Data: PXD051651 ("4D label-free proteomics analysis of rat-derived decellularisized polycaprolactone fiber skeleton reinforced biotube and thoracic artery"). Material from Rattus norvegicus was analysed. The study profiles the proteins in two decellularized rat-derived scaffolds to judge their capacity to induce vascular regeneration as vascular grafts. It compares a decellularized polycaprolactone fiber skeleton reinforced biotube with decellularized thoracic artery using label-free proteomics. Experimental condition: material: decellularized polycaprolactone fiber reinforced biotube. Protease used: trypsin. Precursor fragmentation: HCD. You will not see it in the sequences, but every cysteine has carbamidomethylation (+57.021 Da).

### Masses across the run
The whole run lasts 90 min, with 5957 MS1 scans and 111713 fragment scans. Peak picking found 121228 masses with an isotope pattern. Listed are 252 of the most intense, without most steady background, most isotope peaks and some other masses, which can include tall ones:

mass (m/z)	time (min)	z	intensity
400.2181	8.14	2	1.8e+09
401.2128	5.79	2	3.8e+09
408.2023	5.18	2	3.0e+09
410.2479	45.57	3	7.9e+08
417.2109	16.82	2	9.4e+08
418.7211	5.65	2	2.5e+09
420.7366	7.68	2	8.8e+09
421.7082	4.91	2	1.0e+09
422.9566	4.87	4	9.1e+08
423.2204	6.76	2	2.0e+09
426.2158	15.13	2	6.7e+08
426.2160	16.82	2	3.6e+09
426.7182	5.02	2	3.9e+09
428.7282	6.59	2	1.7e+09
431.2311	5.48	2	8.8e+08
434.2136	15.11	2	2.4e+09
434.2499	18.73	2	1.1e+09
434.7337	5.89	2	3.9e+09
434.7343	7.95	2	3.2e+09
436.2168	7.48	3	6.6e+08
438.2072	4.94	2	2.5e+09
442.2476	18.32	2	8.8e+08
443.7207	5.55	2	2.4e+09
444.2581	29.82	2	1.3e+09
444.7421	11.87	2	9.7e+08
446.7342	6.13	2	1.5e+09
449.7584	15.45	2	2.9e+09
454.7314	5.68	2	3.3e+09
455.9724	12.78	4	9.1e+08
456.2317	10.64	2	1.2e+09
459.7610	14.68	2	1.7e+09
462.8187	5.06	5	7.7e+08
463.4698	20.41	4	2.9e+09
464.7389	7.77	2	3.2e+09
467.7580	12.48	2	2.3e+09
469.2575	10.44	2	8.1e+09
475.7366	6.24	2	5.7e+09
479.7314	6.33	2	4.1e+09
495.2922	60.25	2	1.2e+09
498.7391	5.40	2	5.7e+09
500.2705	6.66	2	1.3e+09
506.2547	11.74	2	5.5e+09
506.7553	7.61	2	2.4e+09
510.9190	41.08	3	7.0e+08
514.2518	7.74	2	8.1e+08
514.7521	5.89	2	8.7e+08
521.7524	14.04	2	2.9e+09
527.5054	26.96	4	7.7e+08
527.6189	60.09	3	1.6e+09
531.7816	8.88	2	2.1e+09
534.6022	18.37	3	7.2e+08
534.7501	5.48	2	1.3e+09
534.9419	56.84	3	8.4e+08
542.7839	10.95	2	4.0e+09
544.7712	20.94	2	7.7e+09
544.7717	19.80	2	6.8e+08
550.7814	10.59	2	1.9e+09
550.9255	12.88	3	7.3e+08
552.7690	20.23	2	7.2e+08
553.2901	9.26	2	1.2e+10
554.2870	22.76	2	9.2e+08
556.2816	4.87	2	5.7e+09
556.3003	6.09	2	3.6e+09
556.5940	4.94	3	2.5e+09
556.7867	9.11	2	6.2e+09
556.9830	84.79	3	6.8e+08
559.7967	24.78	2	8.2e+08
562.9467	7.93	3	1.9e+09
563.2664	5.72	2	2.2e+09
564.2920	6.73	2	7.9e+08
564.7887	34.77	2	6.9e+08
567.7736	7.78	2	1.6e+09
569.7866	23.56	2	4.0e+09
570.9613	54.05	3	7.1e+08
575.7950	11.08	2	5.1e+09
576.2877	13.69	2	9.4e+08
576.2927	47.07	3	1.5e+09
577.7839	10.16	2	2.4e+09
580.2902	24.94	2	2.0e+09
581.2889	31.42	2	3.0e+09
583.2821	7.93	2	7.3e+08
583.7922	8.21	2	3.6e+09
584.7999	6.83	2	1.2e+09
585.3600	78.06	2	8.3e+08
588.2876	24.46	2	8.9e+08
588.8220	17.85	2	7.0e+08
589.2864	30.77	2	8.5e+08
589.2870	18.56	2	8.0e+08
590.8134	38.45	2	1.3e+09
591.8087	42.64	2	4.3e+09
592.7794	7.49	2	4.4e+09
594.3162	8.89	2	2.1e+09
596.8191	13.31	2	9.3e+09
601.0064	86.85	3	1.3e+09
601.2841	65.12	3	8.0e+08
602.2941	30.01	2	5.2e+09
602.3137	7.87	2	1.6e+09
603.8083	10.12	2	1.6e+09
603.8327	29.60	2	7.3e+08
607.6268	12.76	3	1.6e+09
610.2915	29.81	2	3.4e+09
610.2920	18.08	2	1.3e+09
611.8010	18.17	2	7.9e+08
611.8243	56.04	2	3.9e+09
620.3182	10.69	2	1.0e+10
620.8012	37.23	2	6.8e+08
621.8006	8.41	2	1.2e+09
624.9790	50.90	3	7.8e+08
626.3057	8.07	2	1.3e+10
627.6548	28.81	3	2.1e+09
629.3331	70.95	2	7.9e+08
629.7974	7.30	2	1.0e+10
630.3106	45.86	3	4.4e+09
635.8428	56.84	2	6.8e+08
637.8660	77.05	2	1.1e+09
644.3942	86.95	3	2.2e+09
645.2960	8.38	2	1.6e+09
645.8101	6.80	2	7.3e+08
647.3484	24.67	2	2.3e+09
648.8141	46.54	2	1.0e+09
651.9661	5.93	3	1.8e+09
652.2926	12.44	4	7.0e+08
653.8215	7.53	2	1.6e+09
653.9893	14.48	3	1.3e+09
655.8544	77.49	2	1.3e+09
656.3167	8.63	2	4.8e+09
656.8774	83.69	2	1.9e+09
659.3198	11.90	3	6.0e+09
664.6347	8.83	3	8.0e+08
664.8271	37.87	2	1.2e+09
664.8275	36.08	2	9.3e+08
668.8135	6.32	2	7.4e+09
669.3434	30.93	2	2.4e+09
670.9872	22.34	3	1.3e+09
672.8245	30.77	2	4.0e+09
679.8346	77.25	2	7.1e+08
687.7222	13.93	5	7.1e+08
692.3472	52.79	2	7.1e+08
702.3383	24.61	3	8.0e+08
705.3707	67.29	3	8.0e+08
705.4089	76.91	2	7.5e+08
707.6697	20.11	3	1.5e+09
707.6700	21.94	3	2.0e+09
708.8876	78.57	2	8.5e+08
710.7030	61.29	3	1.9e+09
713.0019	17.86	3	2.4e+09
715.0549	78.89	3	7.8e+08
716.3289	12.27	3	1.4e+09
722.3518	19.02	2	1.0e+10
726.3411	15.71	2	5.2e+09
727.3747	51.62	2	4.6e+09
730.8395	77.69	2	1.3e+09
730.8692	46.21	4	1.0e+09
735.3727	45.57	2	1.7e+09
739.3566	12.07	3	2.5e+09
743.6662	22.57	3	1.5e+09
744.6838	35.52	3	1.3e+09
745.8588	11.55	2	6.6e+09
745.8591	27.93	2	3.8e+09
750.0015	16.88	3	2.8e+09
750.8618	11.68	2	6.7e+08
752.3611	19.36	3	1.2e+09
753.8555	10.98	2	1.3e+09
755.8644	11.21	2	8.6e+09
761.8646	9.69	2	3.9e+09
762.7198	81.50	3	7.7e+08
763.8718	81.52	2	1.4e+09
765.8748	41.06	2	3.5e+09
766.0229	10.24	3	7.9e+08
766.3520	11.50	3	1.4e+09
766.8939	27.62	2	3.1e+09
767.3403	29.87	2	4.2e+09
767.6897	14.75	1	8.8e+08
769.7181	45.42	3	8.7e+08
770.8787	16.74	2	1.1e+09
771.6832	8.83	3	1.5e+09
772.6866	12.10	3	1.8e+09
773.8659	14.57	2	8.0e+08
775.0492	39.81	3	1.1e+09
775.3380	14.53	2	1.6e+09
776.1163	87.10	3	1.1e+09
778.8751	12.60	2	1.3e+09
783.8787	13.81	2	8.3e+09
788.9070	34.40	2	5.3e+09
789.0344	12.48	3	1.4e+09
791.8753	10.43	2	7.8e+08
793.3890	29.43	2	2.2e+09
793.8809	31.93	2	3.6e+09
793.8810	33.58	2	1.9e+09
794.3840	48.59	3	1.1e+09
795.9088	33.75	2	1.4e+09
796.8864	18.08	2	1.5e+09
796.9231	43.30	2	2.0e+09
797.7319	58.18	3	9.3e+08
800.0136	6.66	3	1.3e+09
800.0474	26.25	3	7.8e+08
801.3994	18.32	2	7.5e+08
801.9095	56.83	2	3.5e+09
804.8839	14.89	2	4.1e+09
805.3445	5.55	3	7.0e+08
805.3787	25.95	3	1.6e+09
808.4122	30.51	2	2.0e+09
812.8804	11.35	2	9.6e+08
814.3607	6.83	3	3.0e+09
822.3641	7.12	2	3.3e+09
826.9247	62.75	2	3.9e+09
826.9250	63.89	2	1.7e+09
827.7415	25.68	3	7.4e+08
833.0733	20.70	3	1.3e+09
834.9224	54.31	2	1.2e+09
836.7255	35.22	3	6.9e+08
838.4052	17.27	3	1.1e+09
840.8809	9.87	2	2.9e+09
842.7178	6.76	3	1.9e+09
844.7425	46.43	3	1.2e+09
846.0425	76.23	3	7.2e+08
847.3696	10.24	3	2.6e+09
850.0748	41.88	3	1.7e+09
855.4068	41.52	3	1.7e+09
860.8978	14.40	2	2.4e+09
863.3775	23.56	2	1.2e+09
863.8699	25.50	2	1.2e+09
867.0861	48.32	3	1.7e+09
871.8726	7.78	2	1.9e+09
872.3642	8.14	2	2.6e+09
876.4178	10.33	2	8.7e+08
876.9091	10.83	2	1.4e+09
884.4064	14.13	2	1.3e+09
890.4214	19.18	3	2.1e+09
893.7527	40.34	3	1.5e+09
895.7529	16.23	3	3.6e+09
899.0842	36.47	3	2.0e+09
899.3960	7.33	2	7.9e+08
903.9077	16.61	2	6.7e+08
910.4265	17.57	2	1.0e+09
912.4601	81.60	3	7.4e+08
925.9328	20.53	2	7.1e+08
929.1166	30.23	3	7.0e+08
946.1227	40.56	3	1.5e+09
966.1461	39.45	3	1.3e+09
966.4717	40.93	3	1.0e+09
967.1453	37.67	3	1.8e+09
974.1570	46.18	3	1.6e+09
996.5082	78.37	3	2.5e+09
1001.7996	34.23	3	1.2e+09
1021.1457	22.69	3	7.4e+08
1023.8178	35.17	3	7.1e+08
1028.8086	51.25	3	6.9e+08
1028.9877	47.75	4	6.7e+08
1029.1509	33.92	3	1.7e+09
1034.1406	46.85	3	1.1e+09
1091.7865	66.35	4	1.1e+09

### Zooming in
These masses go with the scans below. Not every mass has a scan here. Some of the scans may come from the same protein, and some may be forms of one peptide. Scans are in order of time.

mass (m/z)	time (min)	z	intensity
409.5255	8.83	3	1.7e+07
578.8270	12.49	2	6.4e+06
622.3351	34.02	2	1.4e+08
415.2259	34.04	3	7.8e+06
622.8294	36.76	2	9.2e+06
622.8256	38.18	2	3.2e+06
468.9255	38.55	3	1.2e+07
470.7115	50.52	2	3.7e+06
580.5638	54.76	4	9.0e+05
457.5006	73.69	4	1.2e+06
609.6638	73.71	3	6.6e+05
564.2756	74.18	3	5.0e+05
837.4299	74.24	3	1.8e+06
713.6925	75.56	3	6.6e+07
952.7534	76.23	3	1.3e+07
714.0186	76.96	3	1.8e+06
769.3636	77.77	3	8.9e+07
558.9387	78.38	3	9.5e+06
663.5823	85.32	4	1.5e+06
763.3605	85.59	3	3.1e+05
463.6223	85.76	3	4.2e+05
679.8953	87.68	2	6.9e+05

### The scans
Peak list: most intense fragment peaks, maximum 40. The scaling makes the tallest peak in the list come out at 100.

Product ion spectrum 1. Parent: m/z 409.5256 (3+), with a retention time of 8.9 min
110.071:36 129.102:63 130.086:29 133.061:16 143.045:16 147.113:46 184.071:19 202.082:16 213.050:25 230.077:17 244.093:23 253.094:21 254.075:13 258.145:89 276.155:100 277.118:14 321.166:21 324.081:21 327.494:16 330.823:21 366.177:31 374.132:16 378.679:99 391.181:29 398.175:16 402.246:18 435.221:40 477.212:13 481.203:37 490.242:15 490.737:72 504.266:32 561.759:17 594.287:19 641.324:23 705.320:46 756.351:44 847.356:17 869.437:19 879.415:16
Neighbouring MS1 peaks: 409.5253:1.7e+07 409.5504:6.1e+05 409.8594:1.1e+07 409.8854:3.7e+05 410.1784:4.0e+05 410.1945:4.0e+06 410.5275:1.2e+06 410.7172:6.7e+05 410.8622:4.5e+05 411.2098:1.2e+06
Proposed sequence: N[+0.9840]NQIDHIDEK
Assignment confidence: tentative, 55%
Could also be: NN[+0.9840]QIDHIDEK (tentative, 40%)
Positional isomers that this scan does not fully resolve.
Ion assignments, taking the likeliest candidate: [(147.113, "y1 +K"), (276.155, "y2 +E"), (391.181, "y3 +D"), (504.266, "y4 +I"), (641.324, "y5 +H"), (321.166, "y5++"), (756.351, "y6 +D"), (378.679, "y6++"), (869.437, "y7 +I"), (435.221, "y7++"), (230.077, "b2 +N[+0.9840]N"), (129.102, "y1-H2O"), (130.086, "y1-NH3"), (258.145, "y2-H2O"), (490.242, "y8-H2O++"), (490.737, "y8-NH3++"), (213.050, "b2-NH3"), (202.082, "a2"), (253.094, "internal DH"), (366.177, "internal IDH"), (481.203, "internal DHID"), (110.071, "imm. H")]

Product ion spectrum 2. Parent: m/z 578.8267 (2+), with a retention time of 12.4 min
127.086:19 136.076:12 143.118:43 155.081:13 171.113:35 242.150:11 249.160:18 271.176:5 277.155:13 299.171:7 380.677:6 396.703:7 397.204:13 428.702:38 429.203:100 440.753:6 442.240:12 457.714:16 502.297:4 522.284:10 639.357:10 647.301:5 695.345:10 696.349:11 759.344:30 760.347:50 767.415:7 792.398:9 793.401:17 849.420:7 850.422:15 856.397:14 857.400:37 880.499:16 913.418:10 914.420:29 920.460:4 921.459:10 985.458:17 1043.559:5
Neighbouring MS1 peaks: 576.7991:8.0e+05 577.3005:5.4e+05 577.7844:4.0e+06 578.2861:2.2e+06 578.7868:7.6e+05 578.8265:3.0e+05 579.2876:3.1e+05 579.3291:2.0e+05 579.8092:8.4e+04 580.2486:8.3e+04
Proposed sequence: IYLQHNQLK
Assignment confidence: good, 90%
Ion assignments: [(502.297, "y4"), (639.357, "y5 +H"), (767.415, "y6 +Q"), (880.499, "y7 +L"), (440.753, "y7++"), (1043.559, "y8 +Y"), (522.284, "y8++"), (277.155, "b2 +IY"), (249.160, "a2"), (136.076, "imm. Y")]

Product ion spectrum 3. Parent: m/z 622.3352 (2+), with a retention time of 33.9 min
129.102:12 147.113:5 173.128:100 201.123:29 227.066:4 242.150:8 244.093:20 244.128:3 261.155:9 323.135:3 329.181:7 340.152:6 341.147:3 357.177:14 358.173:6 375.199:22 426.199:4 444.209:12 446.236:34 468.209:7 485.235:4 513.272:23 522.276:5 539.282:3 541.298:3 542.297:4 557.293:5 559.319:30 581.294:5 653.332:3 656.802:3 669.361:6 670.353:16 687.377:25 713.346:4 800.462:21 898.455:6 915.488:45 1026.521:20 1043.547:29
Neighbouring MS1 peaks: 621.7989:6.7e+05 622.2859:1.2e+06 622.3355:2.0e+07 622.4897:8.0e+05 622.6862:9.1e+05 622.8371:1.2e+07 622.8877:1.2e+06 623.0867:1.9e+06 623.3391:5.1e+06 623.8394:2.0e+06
Proposed sequence: SLQDLQLANNK
Assignment confidence: firm, 99%
Ion assignments: [(147.113, "y1 +K"), (261.155, "y2 +N"), (375.199, "y3 +N"), (446.236, "y4 +A"), (559.319, "y5 +L"), (687.377, "y6 +Q"), (800.462, "y7 +L"), (915.488, "y8 +D"), (1043.547, "y9 +Q"), (522.276, "y9++"), (201.123, "b2 +SL"), (329.181, "b3 +Q"), (444.209, "b4 +D"), (557.293, "b5 +L"), (129.102, "y1-H2O"), (244.128, "y2-NH3"), (358.173, "y3-NH3"), (542.297, "y5-NH3"), (670.353, "y6-NH3"), (898.455, "y8-NH3"), (1026.521, "y9-NH3"), (513.272, "y9-H2O++"), (426.199, "b4-H2O"), (539.282, "b5-H2O"), (173.128, "a2"), (242.150, "internal LQ"), (244.093, "internal QD"), (357.177, "internal LQD"), (485.235, "internal QDLQ")]

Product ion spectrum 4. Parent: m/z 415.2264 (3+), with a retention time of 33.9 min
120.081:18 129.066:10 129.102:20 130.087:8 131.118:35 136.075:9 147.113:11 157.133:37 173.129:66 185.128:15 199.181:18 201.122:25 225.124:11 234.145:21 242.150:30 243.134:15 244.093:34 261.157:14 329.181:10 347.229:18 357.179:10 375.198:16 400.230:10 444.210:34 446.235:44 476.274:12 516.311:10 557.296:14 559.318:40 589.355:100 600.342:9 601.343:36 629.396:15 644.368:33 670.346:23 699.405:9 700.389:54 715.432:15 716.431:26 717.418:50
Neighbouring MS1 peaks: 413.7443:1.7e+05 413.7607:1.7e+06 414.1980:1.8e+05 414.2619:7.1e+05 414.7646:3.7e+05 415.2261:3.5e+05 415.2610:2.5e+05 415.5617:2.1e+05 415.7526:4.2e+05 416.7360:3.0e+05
Same neutral mass as scan 3, in a different charge state and at about the same time. The peaks in common include scan 3's b3, b4, b5, y1, y2, y3, y4 and y5.
Proposed sequence: SLQDLQLANNK
Assignment confidence: firm, 99%
Ion assignments: [(147.113, "y1 +K"), (261.157, "y2 +N"), (375.198, "y3 +N"), (446.235, "y4 +A"), (559.318, "y5 +L"), (201.122, "b2 +SL"), (329.181, "b3 +Q"), (444.210, "b4 +D"), (557.296, "b5 +L"), (129.102, "y1-H2O"), (130.087, "y1-NH3"), (670.346, "y6-NH3"), (173.129, "a2"), (357.179, "internal LQD")]
Probably mixed in: LQLELSK, 2+, precursor 415.75. Ions: y2 234.145, b2 242.150, y3 347.229, y4 476.274, y5 589.355, y6 717.418

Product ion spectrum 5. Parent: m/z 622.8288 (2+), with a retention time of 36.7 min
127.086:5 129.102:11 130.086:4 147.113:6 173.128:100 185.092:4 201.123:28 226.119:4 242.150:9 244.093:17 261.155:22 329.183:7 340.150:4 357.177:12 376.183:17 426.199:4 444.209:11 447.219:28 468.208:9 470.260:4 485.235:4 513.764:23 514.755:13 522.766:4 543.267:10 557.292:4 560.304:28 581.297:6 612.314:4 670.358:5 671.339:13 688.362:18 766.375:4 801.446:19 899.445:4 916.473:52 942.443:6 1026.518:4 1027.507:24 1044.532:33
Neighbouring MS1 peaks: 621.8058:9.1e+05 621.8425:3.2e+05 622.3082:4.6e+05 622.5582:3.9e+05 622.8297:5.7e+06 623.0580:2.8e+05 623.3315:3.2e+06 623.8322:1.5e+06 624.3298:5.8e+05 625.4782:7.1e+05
Relative to scan 4, this peptide measures about 0.99 Da heavier. Recurring here: scan 4's b2, b3, b4, b5, y1 and y2. Moved by the same mass: scan 4's y3 to 376.183, y4 to 447.219, y5 to 560.304.
Proposed sequence: SLQDLQLAN[+0.9840]NK
Assignment confidence: good, 95%
Ion assignments: [(147.113, "y1 +K"), (261.155, "y2 +N"), (376.183, "y3 +N[+0.9840]"), (447.219, "y4 +A"), (560.304, "y5 +L"), (688.362, "y6 +Q"), (801.446, "y7 +L"), (916.473, "y8 +D"), (1044.532, "y9 +Q"), (522.766, "y9++"), (201.123, "b2 +SL"), (329.183, "b3 +Q"), (444.209, "b4 +D"), (557.292, "b5 +L"), (129.102, "y1-H2O"), (130.086, "y1-NH3"), (671.339, "y6-NH3"), (899.445, "y8-NH3"), (1026.518, "y9-H2O"), (1027.507, "y9-NH3"), (513.764, "y9-H2O++"), (426.199, "b4-H2O"), (173.128, "a2"), (242.150, "internal LQ"), (244.093, "internal QD"), (357.177, "internal LQD"), (470.260, "internal LQDL"), (485.235, "internal QDLQ")]

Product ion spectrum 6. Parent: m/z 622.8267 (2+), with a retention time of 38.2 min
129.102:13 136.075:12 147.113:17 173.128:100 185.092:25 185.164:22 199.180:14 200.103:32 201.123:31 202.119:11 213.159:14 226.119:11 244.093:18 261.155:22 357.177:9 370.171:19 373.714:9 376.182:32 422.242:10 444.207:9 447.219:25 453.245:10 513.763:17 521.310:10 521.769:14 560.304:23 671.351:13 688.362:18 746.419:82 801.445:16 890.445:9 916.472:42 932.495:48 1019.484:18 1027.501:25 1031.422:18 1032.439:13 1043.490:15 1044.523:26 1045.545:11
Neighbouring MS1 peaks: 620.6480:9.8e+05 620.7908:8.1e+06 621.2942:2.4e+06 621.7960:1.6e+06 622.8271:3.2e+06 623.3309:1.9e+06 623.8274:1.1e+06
Same precursor as scan 5. Shared peaks include that scan's y2, y3, y4, y5, y6, y7, y8 and y9.
Proposed sequence: SLQDLQLAN[+0.9840]NK
Assignment confidence: good, 90%
Could also be: SLQDLQLANN[+0.9840]K (speculative, 5%)
Positional isomers that this scan does not fully resolve.
Ion assignments, taking the likeliest candidate: [(147.113, "y1 +K"), (261.155, "y2 +N"), (376.182, "y3 +N[+0.9840]"), (447.219, "y4 +A"), (560.304, "y5 +L"), (688.362, "y6 +Q"), (801.445, "y7 +L"), (916.472, "y8 +D"), (1044.523, "y9 +Q"), (201.123, "b2 +SL"), (444.207, "b4 +QD"), (129.102, "y1-H2O"), (1027.501, "y9-NH3"), (513.763, "y9-H2O++"), (173.128, "a2"), (244.093, "internal QD"), (357.177, "internal LQD")]

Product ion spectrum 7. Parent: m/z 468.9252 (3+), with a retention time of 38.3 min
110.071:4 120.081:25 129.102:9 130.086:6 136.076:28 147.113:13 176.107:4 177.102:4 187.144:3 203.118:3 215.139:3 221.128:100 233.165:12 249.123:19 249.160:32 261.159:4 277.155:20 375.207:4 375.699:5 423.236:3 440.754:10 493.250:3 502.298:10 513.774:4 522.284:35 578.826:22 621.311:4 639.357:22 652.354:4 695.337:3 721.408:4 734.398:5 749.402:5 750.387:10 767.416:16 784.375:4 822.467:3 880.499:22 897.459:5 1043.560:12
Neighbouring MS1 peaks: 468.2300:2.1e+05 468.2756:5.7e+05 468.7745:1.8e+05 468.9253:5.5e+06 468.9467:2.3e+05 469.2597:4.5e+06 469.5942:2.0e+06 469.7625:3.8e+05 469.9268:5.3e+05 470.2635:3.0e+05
Against scan 2, the neutral mass is about 248.11 Da heavier. Recurring here: scan 2's y4, y5, y6, y7, y7++, y8 and y8++.
Proposed sequence: TFIYLQHNQLK
Assignment confidence: firm, 99%
Ion assignments: [(147.113, "y1 +K"), (502.298, "y4 +NQL"), (639.357, "y5 +H"), (767.416, "y6 +Q"), (880.499, "y7 +L"), (440.754, "y7++"), (1043.560, "y8 +Y"), (522.284, "y8++"), (578.826, "y9++ +I"), (249.123, "b2 +TF"), (129.102, "y1-H2O"), (130.086, "y1-NH3"), (750.387, "y6-NH3"), (375.699, "y6-NH3++"), (513.774, "y8-NH3++"), (221.128, "a2"), (233.165, "internal FI-CO"), (249.160, "internal IY-CO"), (261.159, "internal FI"), (277.155, "internal IY"), (493.250, "internal LQHN"), (110.071, "imm. H"), (120.081, "imm. F"), (136.076, "imm. Y")]

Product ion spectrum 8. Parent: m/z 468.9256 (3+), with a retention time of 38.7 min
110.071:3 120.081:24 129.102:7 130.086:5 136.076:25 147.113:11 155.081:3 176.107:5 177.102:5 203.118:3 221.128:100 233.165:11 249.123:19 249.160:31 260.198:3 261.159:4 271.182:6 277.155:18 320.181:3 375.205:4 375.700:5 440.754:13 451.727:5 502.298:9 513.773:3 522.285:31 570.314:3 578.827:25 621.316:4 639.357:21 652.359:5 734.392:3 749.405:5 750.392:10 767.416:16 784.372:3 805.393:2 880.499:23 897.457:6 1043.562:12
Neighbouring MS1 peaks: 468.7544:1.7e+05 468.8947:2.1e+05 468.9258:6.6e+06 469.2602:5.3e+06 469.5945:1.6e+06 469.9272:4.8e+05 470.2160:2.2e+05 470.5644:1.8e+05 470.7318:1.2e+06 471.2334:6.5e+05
Same precursor as scan 7 and at about the same time. The peaks in common include that scan's y4, y5, y6, y7, y7++, y8, y8++ and y9++.
Proposed sequence: TFIYLQHNQLK
Assignment confidence: firm, 99%
Ion assignments: [(147.113, "y1 +K"), (260.198, "y2 +L"), (502.298, "y4 +NQ"), (639.357, "y5 +H"), (320.181, "y5++"), (767.416, "y6 +Q"), (880.499, "y7 +L"), (440.754, "y7++"), (1043.562, "y8 +Y"), (522.285, "y8++"), (578.827, "y9++ +I"), (652.359, "y10++ +F"), (249.123, "b2 +TF"), (129.102, "y1-H2O"), (130.086, "y1-NH3"), (750.392, "y6-NH3"), (375.700, "y6-NH3++"), (513.773, "y8-NH3++"), (570.314, "y9-NH3++"), (621.316, "b10-NH3++"), (221.128, "a2"), (233.165, "internal FI-CO"), (249.160, "internal IY-CO"), (261.159, "internal FI"), (277.155, "internal IY"), (110.071, "imm. H"), (120.081, "imm. F"), (136.076, "imm. Y")]

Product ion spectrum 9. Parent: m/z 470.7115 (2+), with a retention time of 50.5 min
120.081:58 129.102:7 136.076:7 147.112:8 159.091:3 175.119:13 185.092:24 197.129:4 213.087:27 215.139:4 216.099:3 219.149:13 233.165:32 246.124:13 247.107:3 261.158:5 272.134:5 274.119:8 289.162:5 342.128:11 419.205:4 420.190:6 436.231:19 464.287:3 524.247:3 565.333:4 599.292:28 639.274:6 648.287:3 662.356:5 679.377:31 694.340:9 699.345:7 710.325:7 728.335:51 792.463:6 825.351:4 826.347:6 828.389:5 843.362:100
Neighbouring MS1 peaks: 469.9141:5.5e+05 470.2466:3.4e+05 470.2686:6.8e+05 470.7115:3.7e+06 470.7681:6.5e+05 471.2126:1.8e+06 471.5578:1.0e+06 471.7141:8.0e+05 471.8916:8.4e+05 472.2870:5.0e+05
Proposed sequence: PDEYFNR
Assignment confidence: firm, 99%
Ion assignments: [(175.119, "y1 +R"), (289.162, "y2 +N"), (436.231, "y3 +F"), (599.292, "y4 +Y"), (728.335, "y5 +E"), (843.362, "y6 +D"), (213.087, "b2 +PD"), (342.128, "b3 +E"), (272.134, "y2-NH3"), (419.205, "y3-NH3"), (710.325, "y5-H2O"), (825.351, "y6-H2O"), (185.092, "a2"), (120.081, "imm. F"), (136.076, "imm. Y")]

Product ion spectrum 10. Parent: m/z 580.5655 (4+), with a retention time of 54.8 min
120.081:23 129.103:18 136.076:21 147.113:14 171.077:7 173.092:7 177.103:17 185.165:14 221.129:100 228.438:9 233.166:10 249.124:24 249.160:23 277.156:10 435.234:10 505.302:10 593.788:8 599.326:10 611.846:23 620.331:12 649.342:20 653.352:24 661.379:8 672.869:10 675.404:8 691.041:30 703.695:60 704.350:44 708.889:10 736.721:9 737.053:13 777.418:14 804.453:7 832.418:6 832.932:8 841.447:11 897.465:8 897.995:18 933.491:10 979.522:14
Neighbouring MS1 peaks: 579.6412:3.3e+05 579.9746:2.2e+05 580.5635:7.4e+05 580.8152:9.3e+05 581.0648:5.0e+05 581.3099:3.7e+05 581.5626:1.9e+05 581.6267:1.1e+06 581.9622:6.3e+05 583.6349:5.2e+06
Relative to scan 8, the neutral mass is about 914.48 Da heavier. Recurring here: that scan's b2 and y1. Moved by the same mass, divided by the ion's charge: scan 8's y5++ to 777.418 (y14++ here), y7++ to 897.995 (y16++ here), y8++ to 979.522 (y17++ here).
Proposed sequence: TFIYLQHNQLKEEAVSASLK
Assignment confidence: firm, 99%
Ion assignments: [(147.113, "y1 +K"), (505.302, "y5"), (675.404, "y7 +AV"), (804.453, "y8 +E"), (933.491, "y9 +E"), (708.889, "y13++"), (777.418, "y14++ +H"), (841.447, "y15++ +Q"), (897.995, "y16++ +L"), (979.522, "y17++ +Y"), (653.352, "y17+++"), (691.041, "y18+++ +I"), (249.124, "b2 +TF"), (129.103, "y1-H2O"), (832.932, "y15-NH3++"), (221.129, "a2"), (249.160, "internal IY-CO"), (277.156, "internal IY"), (120.081, "imm. F"), (136.076, "imm. Y")]

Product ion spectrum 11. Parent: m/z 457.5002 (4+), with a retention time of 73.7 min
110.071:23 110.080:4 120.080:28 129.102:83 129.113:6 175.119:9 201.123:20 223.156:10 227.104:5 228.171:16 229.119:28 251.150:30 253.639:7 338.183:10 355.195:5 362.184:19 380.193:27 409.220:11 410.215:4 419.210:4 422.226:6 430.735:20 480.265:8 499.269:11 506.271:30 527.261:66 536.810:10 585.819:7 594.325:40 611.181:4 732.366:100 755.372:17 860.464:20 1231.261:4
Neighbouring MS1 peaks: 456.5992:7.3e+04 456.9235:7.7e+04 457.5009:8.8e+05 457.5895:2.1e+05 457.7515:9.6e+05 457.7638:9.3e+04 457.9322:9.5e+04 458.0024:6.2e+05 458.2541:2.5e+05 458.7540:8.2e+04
Proposed sequence: HLEFLDLVKPEPAYR
Assignment confidence: firm, 99%
Ion assignments: [(175.119, "y1 +R"), (338.183, "y2 +Y"), (409.220, "y3 +A"), (506.271, "y4 +P"), (253.639, "y4++"), (732.366, "y6 +PE"), (860.464, "y7 +K"), (430.735, "y7++"), (480.265, "y8++ +V"), (536.810, "y9++ +L"), (594.325, "y10++ +D"), (251.150, "b2 +HL"), (380.193, "b3 +E"), (527.261, "b4 +F"), (755.372, "b6 +LD"), (362.184, "b3-H2O"), (223.156, "a2"), (499.269, "a4"), (201.123, "internal LD-CO"), (227.104, "internal PE"), (228.171, "internal VK"), (229.119, "internal LD"), (355.195, "internal KPE"), (110.071, "imm. H"), (120.080, "imm. F"), (129.113, "imm. R")]

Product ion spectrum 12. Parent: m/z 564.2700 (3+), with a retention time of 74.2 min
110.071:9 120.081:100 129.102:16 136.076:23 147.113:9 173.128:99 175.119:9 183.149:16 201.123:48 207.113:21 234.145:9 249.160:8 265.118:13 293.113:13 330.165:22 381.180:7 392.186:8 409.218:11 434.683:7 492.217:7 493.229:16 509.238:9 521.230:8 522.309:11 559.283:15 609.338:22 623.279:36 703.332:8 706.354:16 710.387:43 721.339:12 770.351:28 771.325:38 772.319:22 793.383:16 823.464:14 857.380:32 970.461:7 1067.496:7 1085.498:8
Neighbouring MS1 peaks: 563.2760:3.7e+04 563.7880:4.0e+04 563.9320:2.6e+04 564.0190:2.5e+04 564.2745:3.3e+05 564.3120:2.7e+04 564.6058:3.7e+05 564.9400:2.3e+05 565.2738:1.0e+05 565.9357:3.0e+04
Proposed sequence: SLEYLDLSFNQM[+15.9949]SK
Assignment confidence: firm, 99%
Ion assignments: [(147.113, "y1 +K"), (234.145, "y2 +S"), (381.180, "y3 +M[+15.9949]"), (509.238, "y4 +Q"), (623.279, "y5 +N"), (770.351, "y6 +F"), (857.380, "y7 +S"), (970.461, "y8 +L"), (1085.498, "y9 +D"), (201.123, "b2 +SL"), (330.165, "b3 +E"), (493.229, "b4 +Y"), (721.339, "b6 +LD"), (129.102, "y1-H2O"), (492.217, "y4-NH3"), (559.283, "y5-CH4SO"), (706.354, "y6-CH4SO"), (793.383, "y13-H2O++"), (703.332, "b6-H2O"), (173.128, "a2"), (265.118, "internal EY-CO"), (293.113, "internal EY"), (120.081, "imm. F"), (136.076, "imm. Y")]

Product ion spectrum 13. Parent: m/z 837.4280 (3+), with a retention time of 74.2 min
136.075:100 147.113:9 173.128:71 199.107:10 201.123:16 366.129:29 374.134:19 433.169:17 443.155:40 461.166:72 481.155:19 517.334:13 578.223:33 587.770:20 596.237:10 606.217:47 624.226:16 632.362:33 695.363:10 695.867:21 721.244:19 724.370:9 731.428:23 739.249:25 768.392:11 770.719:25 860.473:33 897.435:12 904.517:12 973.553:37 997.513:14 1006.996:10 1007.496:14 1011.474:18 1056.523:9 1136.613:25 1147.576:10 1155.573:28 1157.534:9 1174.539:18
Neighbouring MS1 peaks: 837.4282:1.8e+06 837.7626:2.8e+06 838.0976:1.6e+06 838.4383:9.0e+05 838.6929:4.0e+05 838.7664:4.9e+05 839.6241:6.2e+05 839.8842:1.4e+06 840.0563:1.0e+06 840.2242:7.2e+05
Proposed sequence: SIPTVNENLENYYLEVN[+0.9840]KLEK
Assignment confidence: firm, 99%
Ion assignments: [(147.113, "y1 +K"), (517.334, "y4 +KLE"), (632.362, "y5 +N[+0.9840]"), (731.428, "y6 +V"), (860.473, "y7 +E"), (973.553, "y8 +L"), (1136.613, "y9 +Y"), (1006.996, "y16++"), (1056.523, "y17++ +V"), (1155.573, "y19++ +PT"), (770.719, "y19+++"), (201.123, "b2 +SI"), (173.128, "a2"), (199.107, "internal PT"), (136.075, "imm. Y"), (1007.496, "y16++ isotope")]

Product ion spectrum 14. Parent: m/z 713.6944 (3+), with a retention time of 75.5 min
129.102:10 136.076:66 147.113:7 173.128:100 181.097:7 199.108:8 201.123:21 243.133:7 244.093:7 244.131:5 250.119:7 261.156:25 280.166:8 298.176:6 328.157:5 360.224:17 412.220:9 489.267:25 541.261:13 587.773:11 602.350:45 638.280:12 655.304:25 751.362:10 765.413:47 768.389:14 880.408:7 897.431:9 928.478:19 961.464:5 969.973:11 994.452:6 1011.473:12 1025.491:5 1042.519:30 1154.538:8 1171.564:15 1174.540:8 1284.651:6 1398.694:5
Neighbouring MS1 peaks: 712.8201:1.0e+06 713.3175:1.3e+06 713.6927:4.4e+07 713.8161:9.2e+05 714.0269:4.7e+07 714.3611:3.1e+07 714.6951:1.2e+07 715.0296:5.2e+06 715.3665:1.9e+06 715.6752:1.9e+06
Against scan 13, this peptide measures about 371.20 Da lighter. The peaks in common include that scan's b2 and y1. Shifted by that mass: that scan's y5 to 261.156 (y2 here), y6 to 360.224 (y3 here), y7 to 489.267 (y4 here), y8 to 602.350 (y5 here), y9 to 765.413 (y6 here).
Proposed sequence: SIPTVNENLENYYLEVNK
Assignment confidence: firm, 99%
Ion assignments: [(147.113, "y1 +K"), (261.156, "y2 +N"), (360.224, "y3 +V"), (489.267, "y4 +E"), (602.350, "y5 +L"), (765.413, "y6 +Y"), (928.478, "y7 +Y"), (1042.519, "y8 +N"), (1171.564, "y9 +E"), (1284.651, "y10 +L"), (1398.694, "y11 +N"), (969.973, "y16++"), (201.123, "b2 +SI"), (298.176, "b3 +P"), (129.102, "y1-H2O"), (244.131, "y2-NH3"), (1025.491, "y8-NH3"), (1154.538, "y9-NH3"), (961.464, "y16-NH3++"), (280.166, "b3-H2O"), (173.128, "a2"), (181.097, "internal PT-H2O"), (199.108, "internal PT"), (243.133, "internal LE"), (244.093, "internal NE"), (412.220, "internal PTVN"), (541.261, "internal PTVNE"), (655.304, "internal PTVNEN"), (136.076, "imm. Y")]

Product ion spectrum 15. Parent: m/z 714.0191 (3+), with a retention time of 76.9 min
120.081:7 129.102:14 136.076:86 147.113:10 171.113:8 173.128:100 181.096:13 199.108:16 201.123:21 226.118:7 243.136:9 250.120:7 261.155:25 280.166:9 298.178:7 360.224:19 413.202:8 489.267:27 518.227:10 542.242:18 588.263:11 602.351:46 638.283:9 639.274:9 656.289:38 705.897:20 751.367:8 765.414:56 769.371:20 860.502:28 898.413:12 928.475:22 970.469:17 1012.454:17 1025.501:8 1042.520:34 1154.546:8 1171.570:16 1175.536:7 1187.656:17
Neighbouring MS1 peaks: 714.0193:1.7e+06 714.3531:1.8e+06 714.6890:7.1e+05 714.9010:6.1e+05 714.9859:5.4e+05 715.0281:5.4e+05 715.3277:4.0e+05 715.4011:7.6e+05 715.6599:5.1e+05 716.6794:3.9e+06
Relative to scan 14, the neutral mass is about 0.97 Da heavier. Recurring here: scan 14's y2, y3, y4, y5, y6, y7, y8 and y9. Shifted by that mass, divided by the ion's charge: scan 14's y16++ to 970.469.
Proposed sequence: SIPTVN[+0.9840]ENLENYYLEVNK
Assignment confidence: tentative, 55%
Could also be: SIPTVNEN[+0.9840]LENYYLEVNK (speculative, 35%)
Positional isomers that this scan does not fully resolve.
Ion assignments, taking the likeliest candidate: [(147.113, "y1 +K"), (261.155, "y2 +N"), (360.224, "y3 +V"), (489.267, "y4 +E"), (602.351, "y5 +L"), (765.414, "y6 +Y"), (928.475, "y7 +Y"), (1042.520, "y8 +N"), (1171.570, "y9 +E"), (970.469, "y16++"), (201.123, "b2 +SI"), (298.178, "b3 +P"), (129.102, "y1-H2O"), (1025.501, "y8-NH3"), (1154.546, "y9-NH3"), (280.166, "b3-H2O"), (173.128, "a2"), (171.113, "internal PT-CO"), (181.096, "internal PT-H2O"), (199.108, "internal PT"), (243.136, "internal LE"), (413.202, "internal PTVN[+0.9840]"), (542.242, "internal PTVN[+0.9840]E"), (656.289, "internal PTVN[+0.9840]EN"), (136.076, "imm. Y")]

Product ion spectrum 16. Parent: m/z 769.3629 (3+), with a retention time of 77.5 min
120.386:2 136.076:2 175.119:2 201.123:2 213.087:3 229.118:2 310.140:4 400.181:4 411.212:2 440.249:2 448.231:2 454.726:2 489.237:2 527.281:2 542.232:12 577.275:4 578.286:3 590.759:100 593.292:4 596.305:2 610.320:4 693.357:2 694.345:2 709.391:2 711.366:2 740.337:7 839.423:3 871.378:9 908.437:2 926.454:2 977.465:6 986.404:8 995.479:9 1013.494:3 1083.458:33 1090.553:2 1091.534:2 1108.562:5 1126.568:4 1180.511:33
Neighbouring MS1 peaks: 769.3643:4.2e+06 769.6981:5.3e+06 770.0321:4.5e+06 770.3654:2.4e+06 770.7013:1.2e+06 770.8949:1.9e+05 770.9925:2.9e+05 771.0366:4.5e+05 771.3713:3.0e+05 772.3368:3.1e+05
Proposed sequence: LDGNPLTQSSLPPDMYECLR
Assignment confidence: firm, 99%
Ion assignments: [(175.119, "y1 +R"), (448.231, "y3 +CL"), (577.275, "y4 +E"), (740.337, "y5 +Y"), (871.378, "y6 +M"), (986.404, "y7 +D"), (1083.458, "y8 +P"), (542.232, "y8++"), (1180.511, "y9 +P"), (590.759, "y9++"), (229.118, "b2 +LD"), (400.181, "b4 +GN"), (610.320, "b6 +PL"), (711.366, "b7 +T"), (839.423, "b8 +Q"), (926.454, "b9 +S"), (1013.494, "b10 +S"), (1126.568, "b11 +L"), (593.292, "b6-NH3"), (693.357, "b7-H2O"), (694.345, "b7-NH3"), (908.437, "b9-H2O"), (995.479, "b10-H2O"), (1108.562, "b11-H2O"), (201.123, "a2"), (213.087, "internal PD"), (310.140, "internal PPD"), (440.249, "internal PLTQ"), (527.281, "internal PLTQS"), (136.076, "imm. Y")]

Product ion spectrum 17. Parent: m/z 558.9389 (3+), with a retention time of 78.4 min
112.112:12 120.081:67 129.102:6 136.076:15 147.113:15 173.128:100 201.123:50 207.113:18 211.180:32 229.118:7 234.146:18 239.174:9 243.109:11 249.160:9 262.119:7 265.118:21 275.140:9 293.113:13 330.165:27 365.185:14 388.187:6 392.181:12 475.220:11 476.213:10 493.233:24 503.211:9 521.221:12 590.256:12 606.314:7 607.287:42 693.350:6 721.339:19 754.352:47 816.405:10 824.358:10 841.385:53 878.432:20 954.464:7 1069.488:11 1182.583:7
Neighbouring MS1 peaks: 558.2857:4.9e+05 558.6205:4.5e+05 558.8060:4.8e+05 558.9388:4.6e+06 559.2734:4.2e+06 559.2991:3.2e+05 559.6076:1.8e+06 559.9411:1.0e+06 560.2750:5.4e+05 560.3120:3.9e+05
Compared with scan 12, this peptide measures about 15.99 Da lighter. Recurring here: that scan's b2, b3, b4, b6, y1 and y2. Moved by the same mass: that scan's y3 to 365.185, y5 to 607.287, y6 to 754.352, y7 to 841.385, y8 to 954.464.
Proposed sequence: SLEYLDLSFNQMSK
Assignment confidence: firm, 99%
Ion assignments: [(147.113, "y1 +K"), (234.146, "y2 +S"), (365.185, "y3 +M"), (607.287, "y5 +NQ"), (754.352, "y6 +F"), (841.385, "y7 +S"), (954.464, "y8 +L"), (1069.488, "y9 +D"), (201.123, "b2 +SL"), (330.165, "b3 +E"), (493.233, "b4 +Y"), (606.314, "b5 +L"), (721.339, "b6 +D"), (129.102, "y1-H2O"), (476.213, "y4-NH3"), (590.256, "y5-NH3"), (824.358, "y7-NH3"), (475.220, "b4-H2O"), (816.405, "b7-H2O"), (173.128, "a2"), (229.118, "internal LD"), (243.109, "internal NQ"), (262.119, "internal FN"), (265.118, "internal EY-CO"), (293.113, "internal EY"), (392.181, "internal YLD"), (521.221, "internal EYLD"), (120.081, "imm. F"), (136.076, "imm. Y")]

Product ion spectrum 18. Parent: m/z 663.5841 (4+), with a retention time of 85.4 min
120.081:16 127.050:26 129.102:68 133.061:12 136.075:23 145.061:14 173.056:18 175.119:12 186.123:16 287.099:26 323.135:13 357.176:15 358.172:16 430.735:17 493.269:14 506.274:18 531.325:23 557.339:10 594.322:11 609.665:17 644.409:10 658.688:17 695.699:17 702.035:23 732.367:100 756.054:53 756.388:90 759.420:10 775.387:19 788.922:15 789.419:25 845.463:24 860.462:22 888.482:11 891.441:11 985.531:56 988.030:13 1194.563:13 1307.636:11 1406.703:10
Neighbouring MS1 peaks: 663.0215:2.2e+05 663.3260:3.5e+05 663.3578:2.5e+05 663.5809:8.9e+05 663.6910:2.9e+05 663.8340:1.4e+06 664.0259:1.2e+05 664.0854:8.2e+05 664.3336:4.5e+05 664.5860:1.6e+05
Against scan 11, this peptide measures about 824.34 Da heavier. Shared peaks include scan 11's y1, y4, y6, y7, y7++ and y10++.
Proposed sequence: GDNVYEFHLEFLDLVKPEPAYR
Assignment confidence: firm, 99%
Ion assignments: [(175.119, "y1 +R"), (506.274, "y4 +PAY"), (732.367, "y6 +PE"), (860.462, "y7 +K"), (430.735, "y7++"), (594.322, "y10++ +DLV"), (788.922, "y13++ +EFL"), (845.463, "y14++ +L"), (609.665, "y15+++ +H"), (658.688, "y16+++ +F"), (756.054, "y18+++ +YE"), (173.056, "b2 +GD"), (287.099, "b3 +N"), (358.172, "y6-NH3++"), (145.061, "a2"), (120.081, "imm. F"), (136.075, "imm. Y"), (756.388, "y18+++ isotope"), (789.419, "y13++ isotope")]

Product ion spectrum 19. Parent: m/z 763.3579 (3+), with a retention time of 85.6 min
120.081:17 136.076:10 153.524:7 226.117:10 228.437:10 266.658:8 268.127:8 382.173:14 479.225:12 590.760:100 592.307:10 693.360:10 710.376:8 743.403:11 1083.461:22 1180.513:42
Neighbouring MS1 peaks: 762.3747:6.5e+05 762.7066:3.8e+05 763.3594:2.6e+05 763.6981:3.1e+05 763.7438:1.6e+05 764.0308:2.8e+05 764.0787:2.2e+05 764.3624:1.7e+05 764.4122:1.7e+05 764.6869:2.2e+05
Proposed sequence: LD[-18.0106]GNPLTQSSLPPDMYECLR
Assignment confidence: speculative, 35%
Ion assignments: [(1083.461, "y8"), (1180.513, "y9 +P"), (590.760, "y9++"), (268.127, "b3 +LD[-18.0106]G"), (382.173, "b4 +N"), (479.225, "b5 +P"), (592.307, "b6 +L"), (693.360, "b7 +T"), (136.076, "imm. Y")]

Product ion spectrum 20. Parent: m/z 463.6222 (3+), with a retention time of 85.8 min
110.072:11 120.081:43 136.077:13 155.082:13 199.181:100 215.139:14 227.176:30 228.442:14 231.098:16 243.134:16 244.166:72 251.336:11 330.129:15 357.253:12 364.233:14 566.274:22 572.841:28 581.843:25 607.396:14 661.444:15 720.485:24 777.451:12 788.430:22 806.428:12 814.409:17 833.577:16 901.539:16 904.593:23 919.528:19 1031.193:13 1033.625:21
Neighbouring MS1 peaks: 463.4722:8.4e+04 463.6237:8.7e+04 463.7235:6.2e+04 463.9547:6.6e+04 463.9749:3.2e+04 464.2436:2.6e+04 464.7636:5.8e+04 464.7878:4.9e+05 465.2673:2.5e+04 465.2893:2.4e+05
Proposed sequence: LLEEALLHLLPK
Assignment confidence: firm, 99%
Ion assignments: [(244.166, "y2 +PK"), (357.253, "y3 +L"), (607.396, "y5 +HL"), (720.485, "y6 +L"), (833.577, "y7 +L"), (904.593, "y8 +A"), (1033.625, "y9 +E"), (581.843, "y10++ +E"), (227.176, "b2 +LL"), (919.528, "b8"), (572.841, "y10-H2O++"), (199.181, "a2"), (215.139, "internal LE-CO"), (243.134, "internal LE"), (330.129, "internal EEA"), (364.233, "internal LLH"), (110.072, "imm. H")]

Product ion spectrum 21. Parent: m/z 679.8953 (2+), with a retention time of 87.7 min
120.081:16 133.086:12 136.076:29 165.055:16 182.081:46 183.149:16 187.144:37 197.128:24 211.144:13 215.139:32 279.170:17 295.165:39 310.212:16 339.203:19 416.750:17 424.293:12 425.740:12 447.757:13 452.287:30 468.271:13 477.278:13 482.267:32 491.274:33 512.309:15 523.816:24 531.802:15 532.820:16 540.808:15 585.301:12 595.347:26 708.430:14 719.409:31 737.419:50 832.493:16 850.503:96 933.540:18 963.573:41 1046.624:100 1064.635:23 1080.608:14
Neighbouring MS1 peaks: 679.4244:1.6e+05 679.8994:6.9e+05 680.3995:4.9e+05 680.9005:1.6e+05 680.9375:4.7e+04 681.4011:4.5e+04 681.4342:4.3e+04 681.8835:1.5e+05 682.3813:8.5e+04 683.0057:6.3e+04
Proposed sequence: LPAGLPTSLLTLY
Assignment confidence: good, 90%
Ion assignments: [(182.081, "y1 +Y"), (295.165, "y2 +L"), (211.144, "b2 +LP"), (339.203, "b4 +AG"), (452.287, "b5 +L"), (737.419, "b8 +PTS"), (850.503, "b9 +L"), (1064.635, "b11 +LT"), (719.409, "b8-H2O"), (832.493, "b9-H2O"), (1046.624, "b11-H2O"), (183.149, "a2"), (424.293, "a5"), (187.144, "internal LT-CO"), (197.128, "internal LT-H2O"), (215.139, "internal LT"), (512.309, "internal PTSLL"), (136.076, "imm. Y")]

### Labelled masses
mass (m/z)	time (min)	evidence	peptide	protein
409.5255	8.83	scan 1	N[+0.9840]NQIDHIDEK (site uncertain)	Lum
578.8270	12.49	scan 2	IYLQHNQLK	Lum
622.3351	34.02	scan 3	SLQDLQLANNK	Lum
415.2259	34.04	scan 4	SLQDLQLANNK	Lum
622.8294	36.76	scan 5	SLQDLQLAN[+0.9840]NK	Lum
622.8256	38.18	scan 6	SLQDLQLAN[+0.9840]NK (site uncertain)	Lum
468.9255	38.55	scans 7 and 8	TFIYLQHNQLK	Lum
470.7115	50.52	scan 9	PDEYFNR	Lum
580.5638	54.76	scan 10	TFIYLQHNQLKEEAVSASLK	Lum
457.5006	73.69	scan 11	HLEFLDLVKPEPAYR	Hacd3
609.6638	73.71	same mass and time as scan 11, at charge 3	HLEFLDLVKPEPAYR	Hacd3
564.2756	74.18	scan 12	SLEYLDLSFNQM[+15.9949]SK	Lum
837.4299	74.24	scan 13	SIPTVNENLENYYLEVN[+0.9840]KLEK	Lum
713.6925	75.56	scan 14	SIPTVNENLENYYLEVNK	Lum
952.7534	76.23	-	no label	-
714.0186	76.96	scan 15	SIPTVN[+0.9840]ENLENYYLEVNK (site uncertain)	Lum
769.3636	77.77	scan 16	LDGNPLTQSSLPPDMYECLR	Lum
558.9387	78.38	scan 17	SLEYLDLSFNQMSK	Lum
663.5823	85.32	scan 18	GDNVYEFHLEFLDLVKPEPAYR	Hacd3
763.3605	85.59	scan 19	LD[-18.0106]GNPLTQSSLPPDMYECLR (only a guess)	Lum, if the peptide is right
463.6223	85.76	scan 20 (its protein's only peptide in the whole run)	LLEEALLHLLPK	Prkdc (rests on one peptide)
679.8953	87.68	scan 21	LPAGLPTSLLTLY	Lum

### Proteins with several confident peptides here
- Scans 1, 2, 3, 4, 5, 6, 7, 8, 9, 10, 12, 13, 14, 15, 16, 17 and 21: 11 peptides of Lumican (Lum, P51886). These scans cover residues 75-84, 138-148, 162-181, 185-211, 221-227, 268-288 and 311-330 of its 338 residues. Scan 19 may belong here too.
- Scans 11 and 18: 2 peptides of Very-long-chain (3R)-3-hydroxyacyl-CoA dehydratase (Hacd3, A6J5D7). These scans cover residues 51-72 of its 362 residues.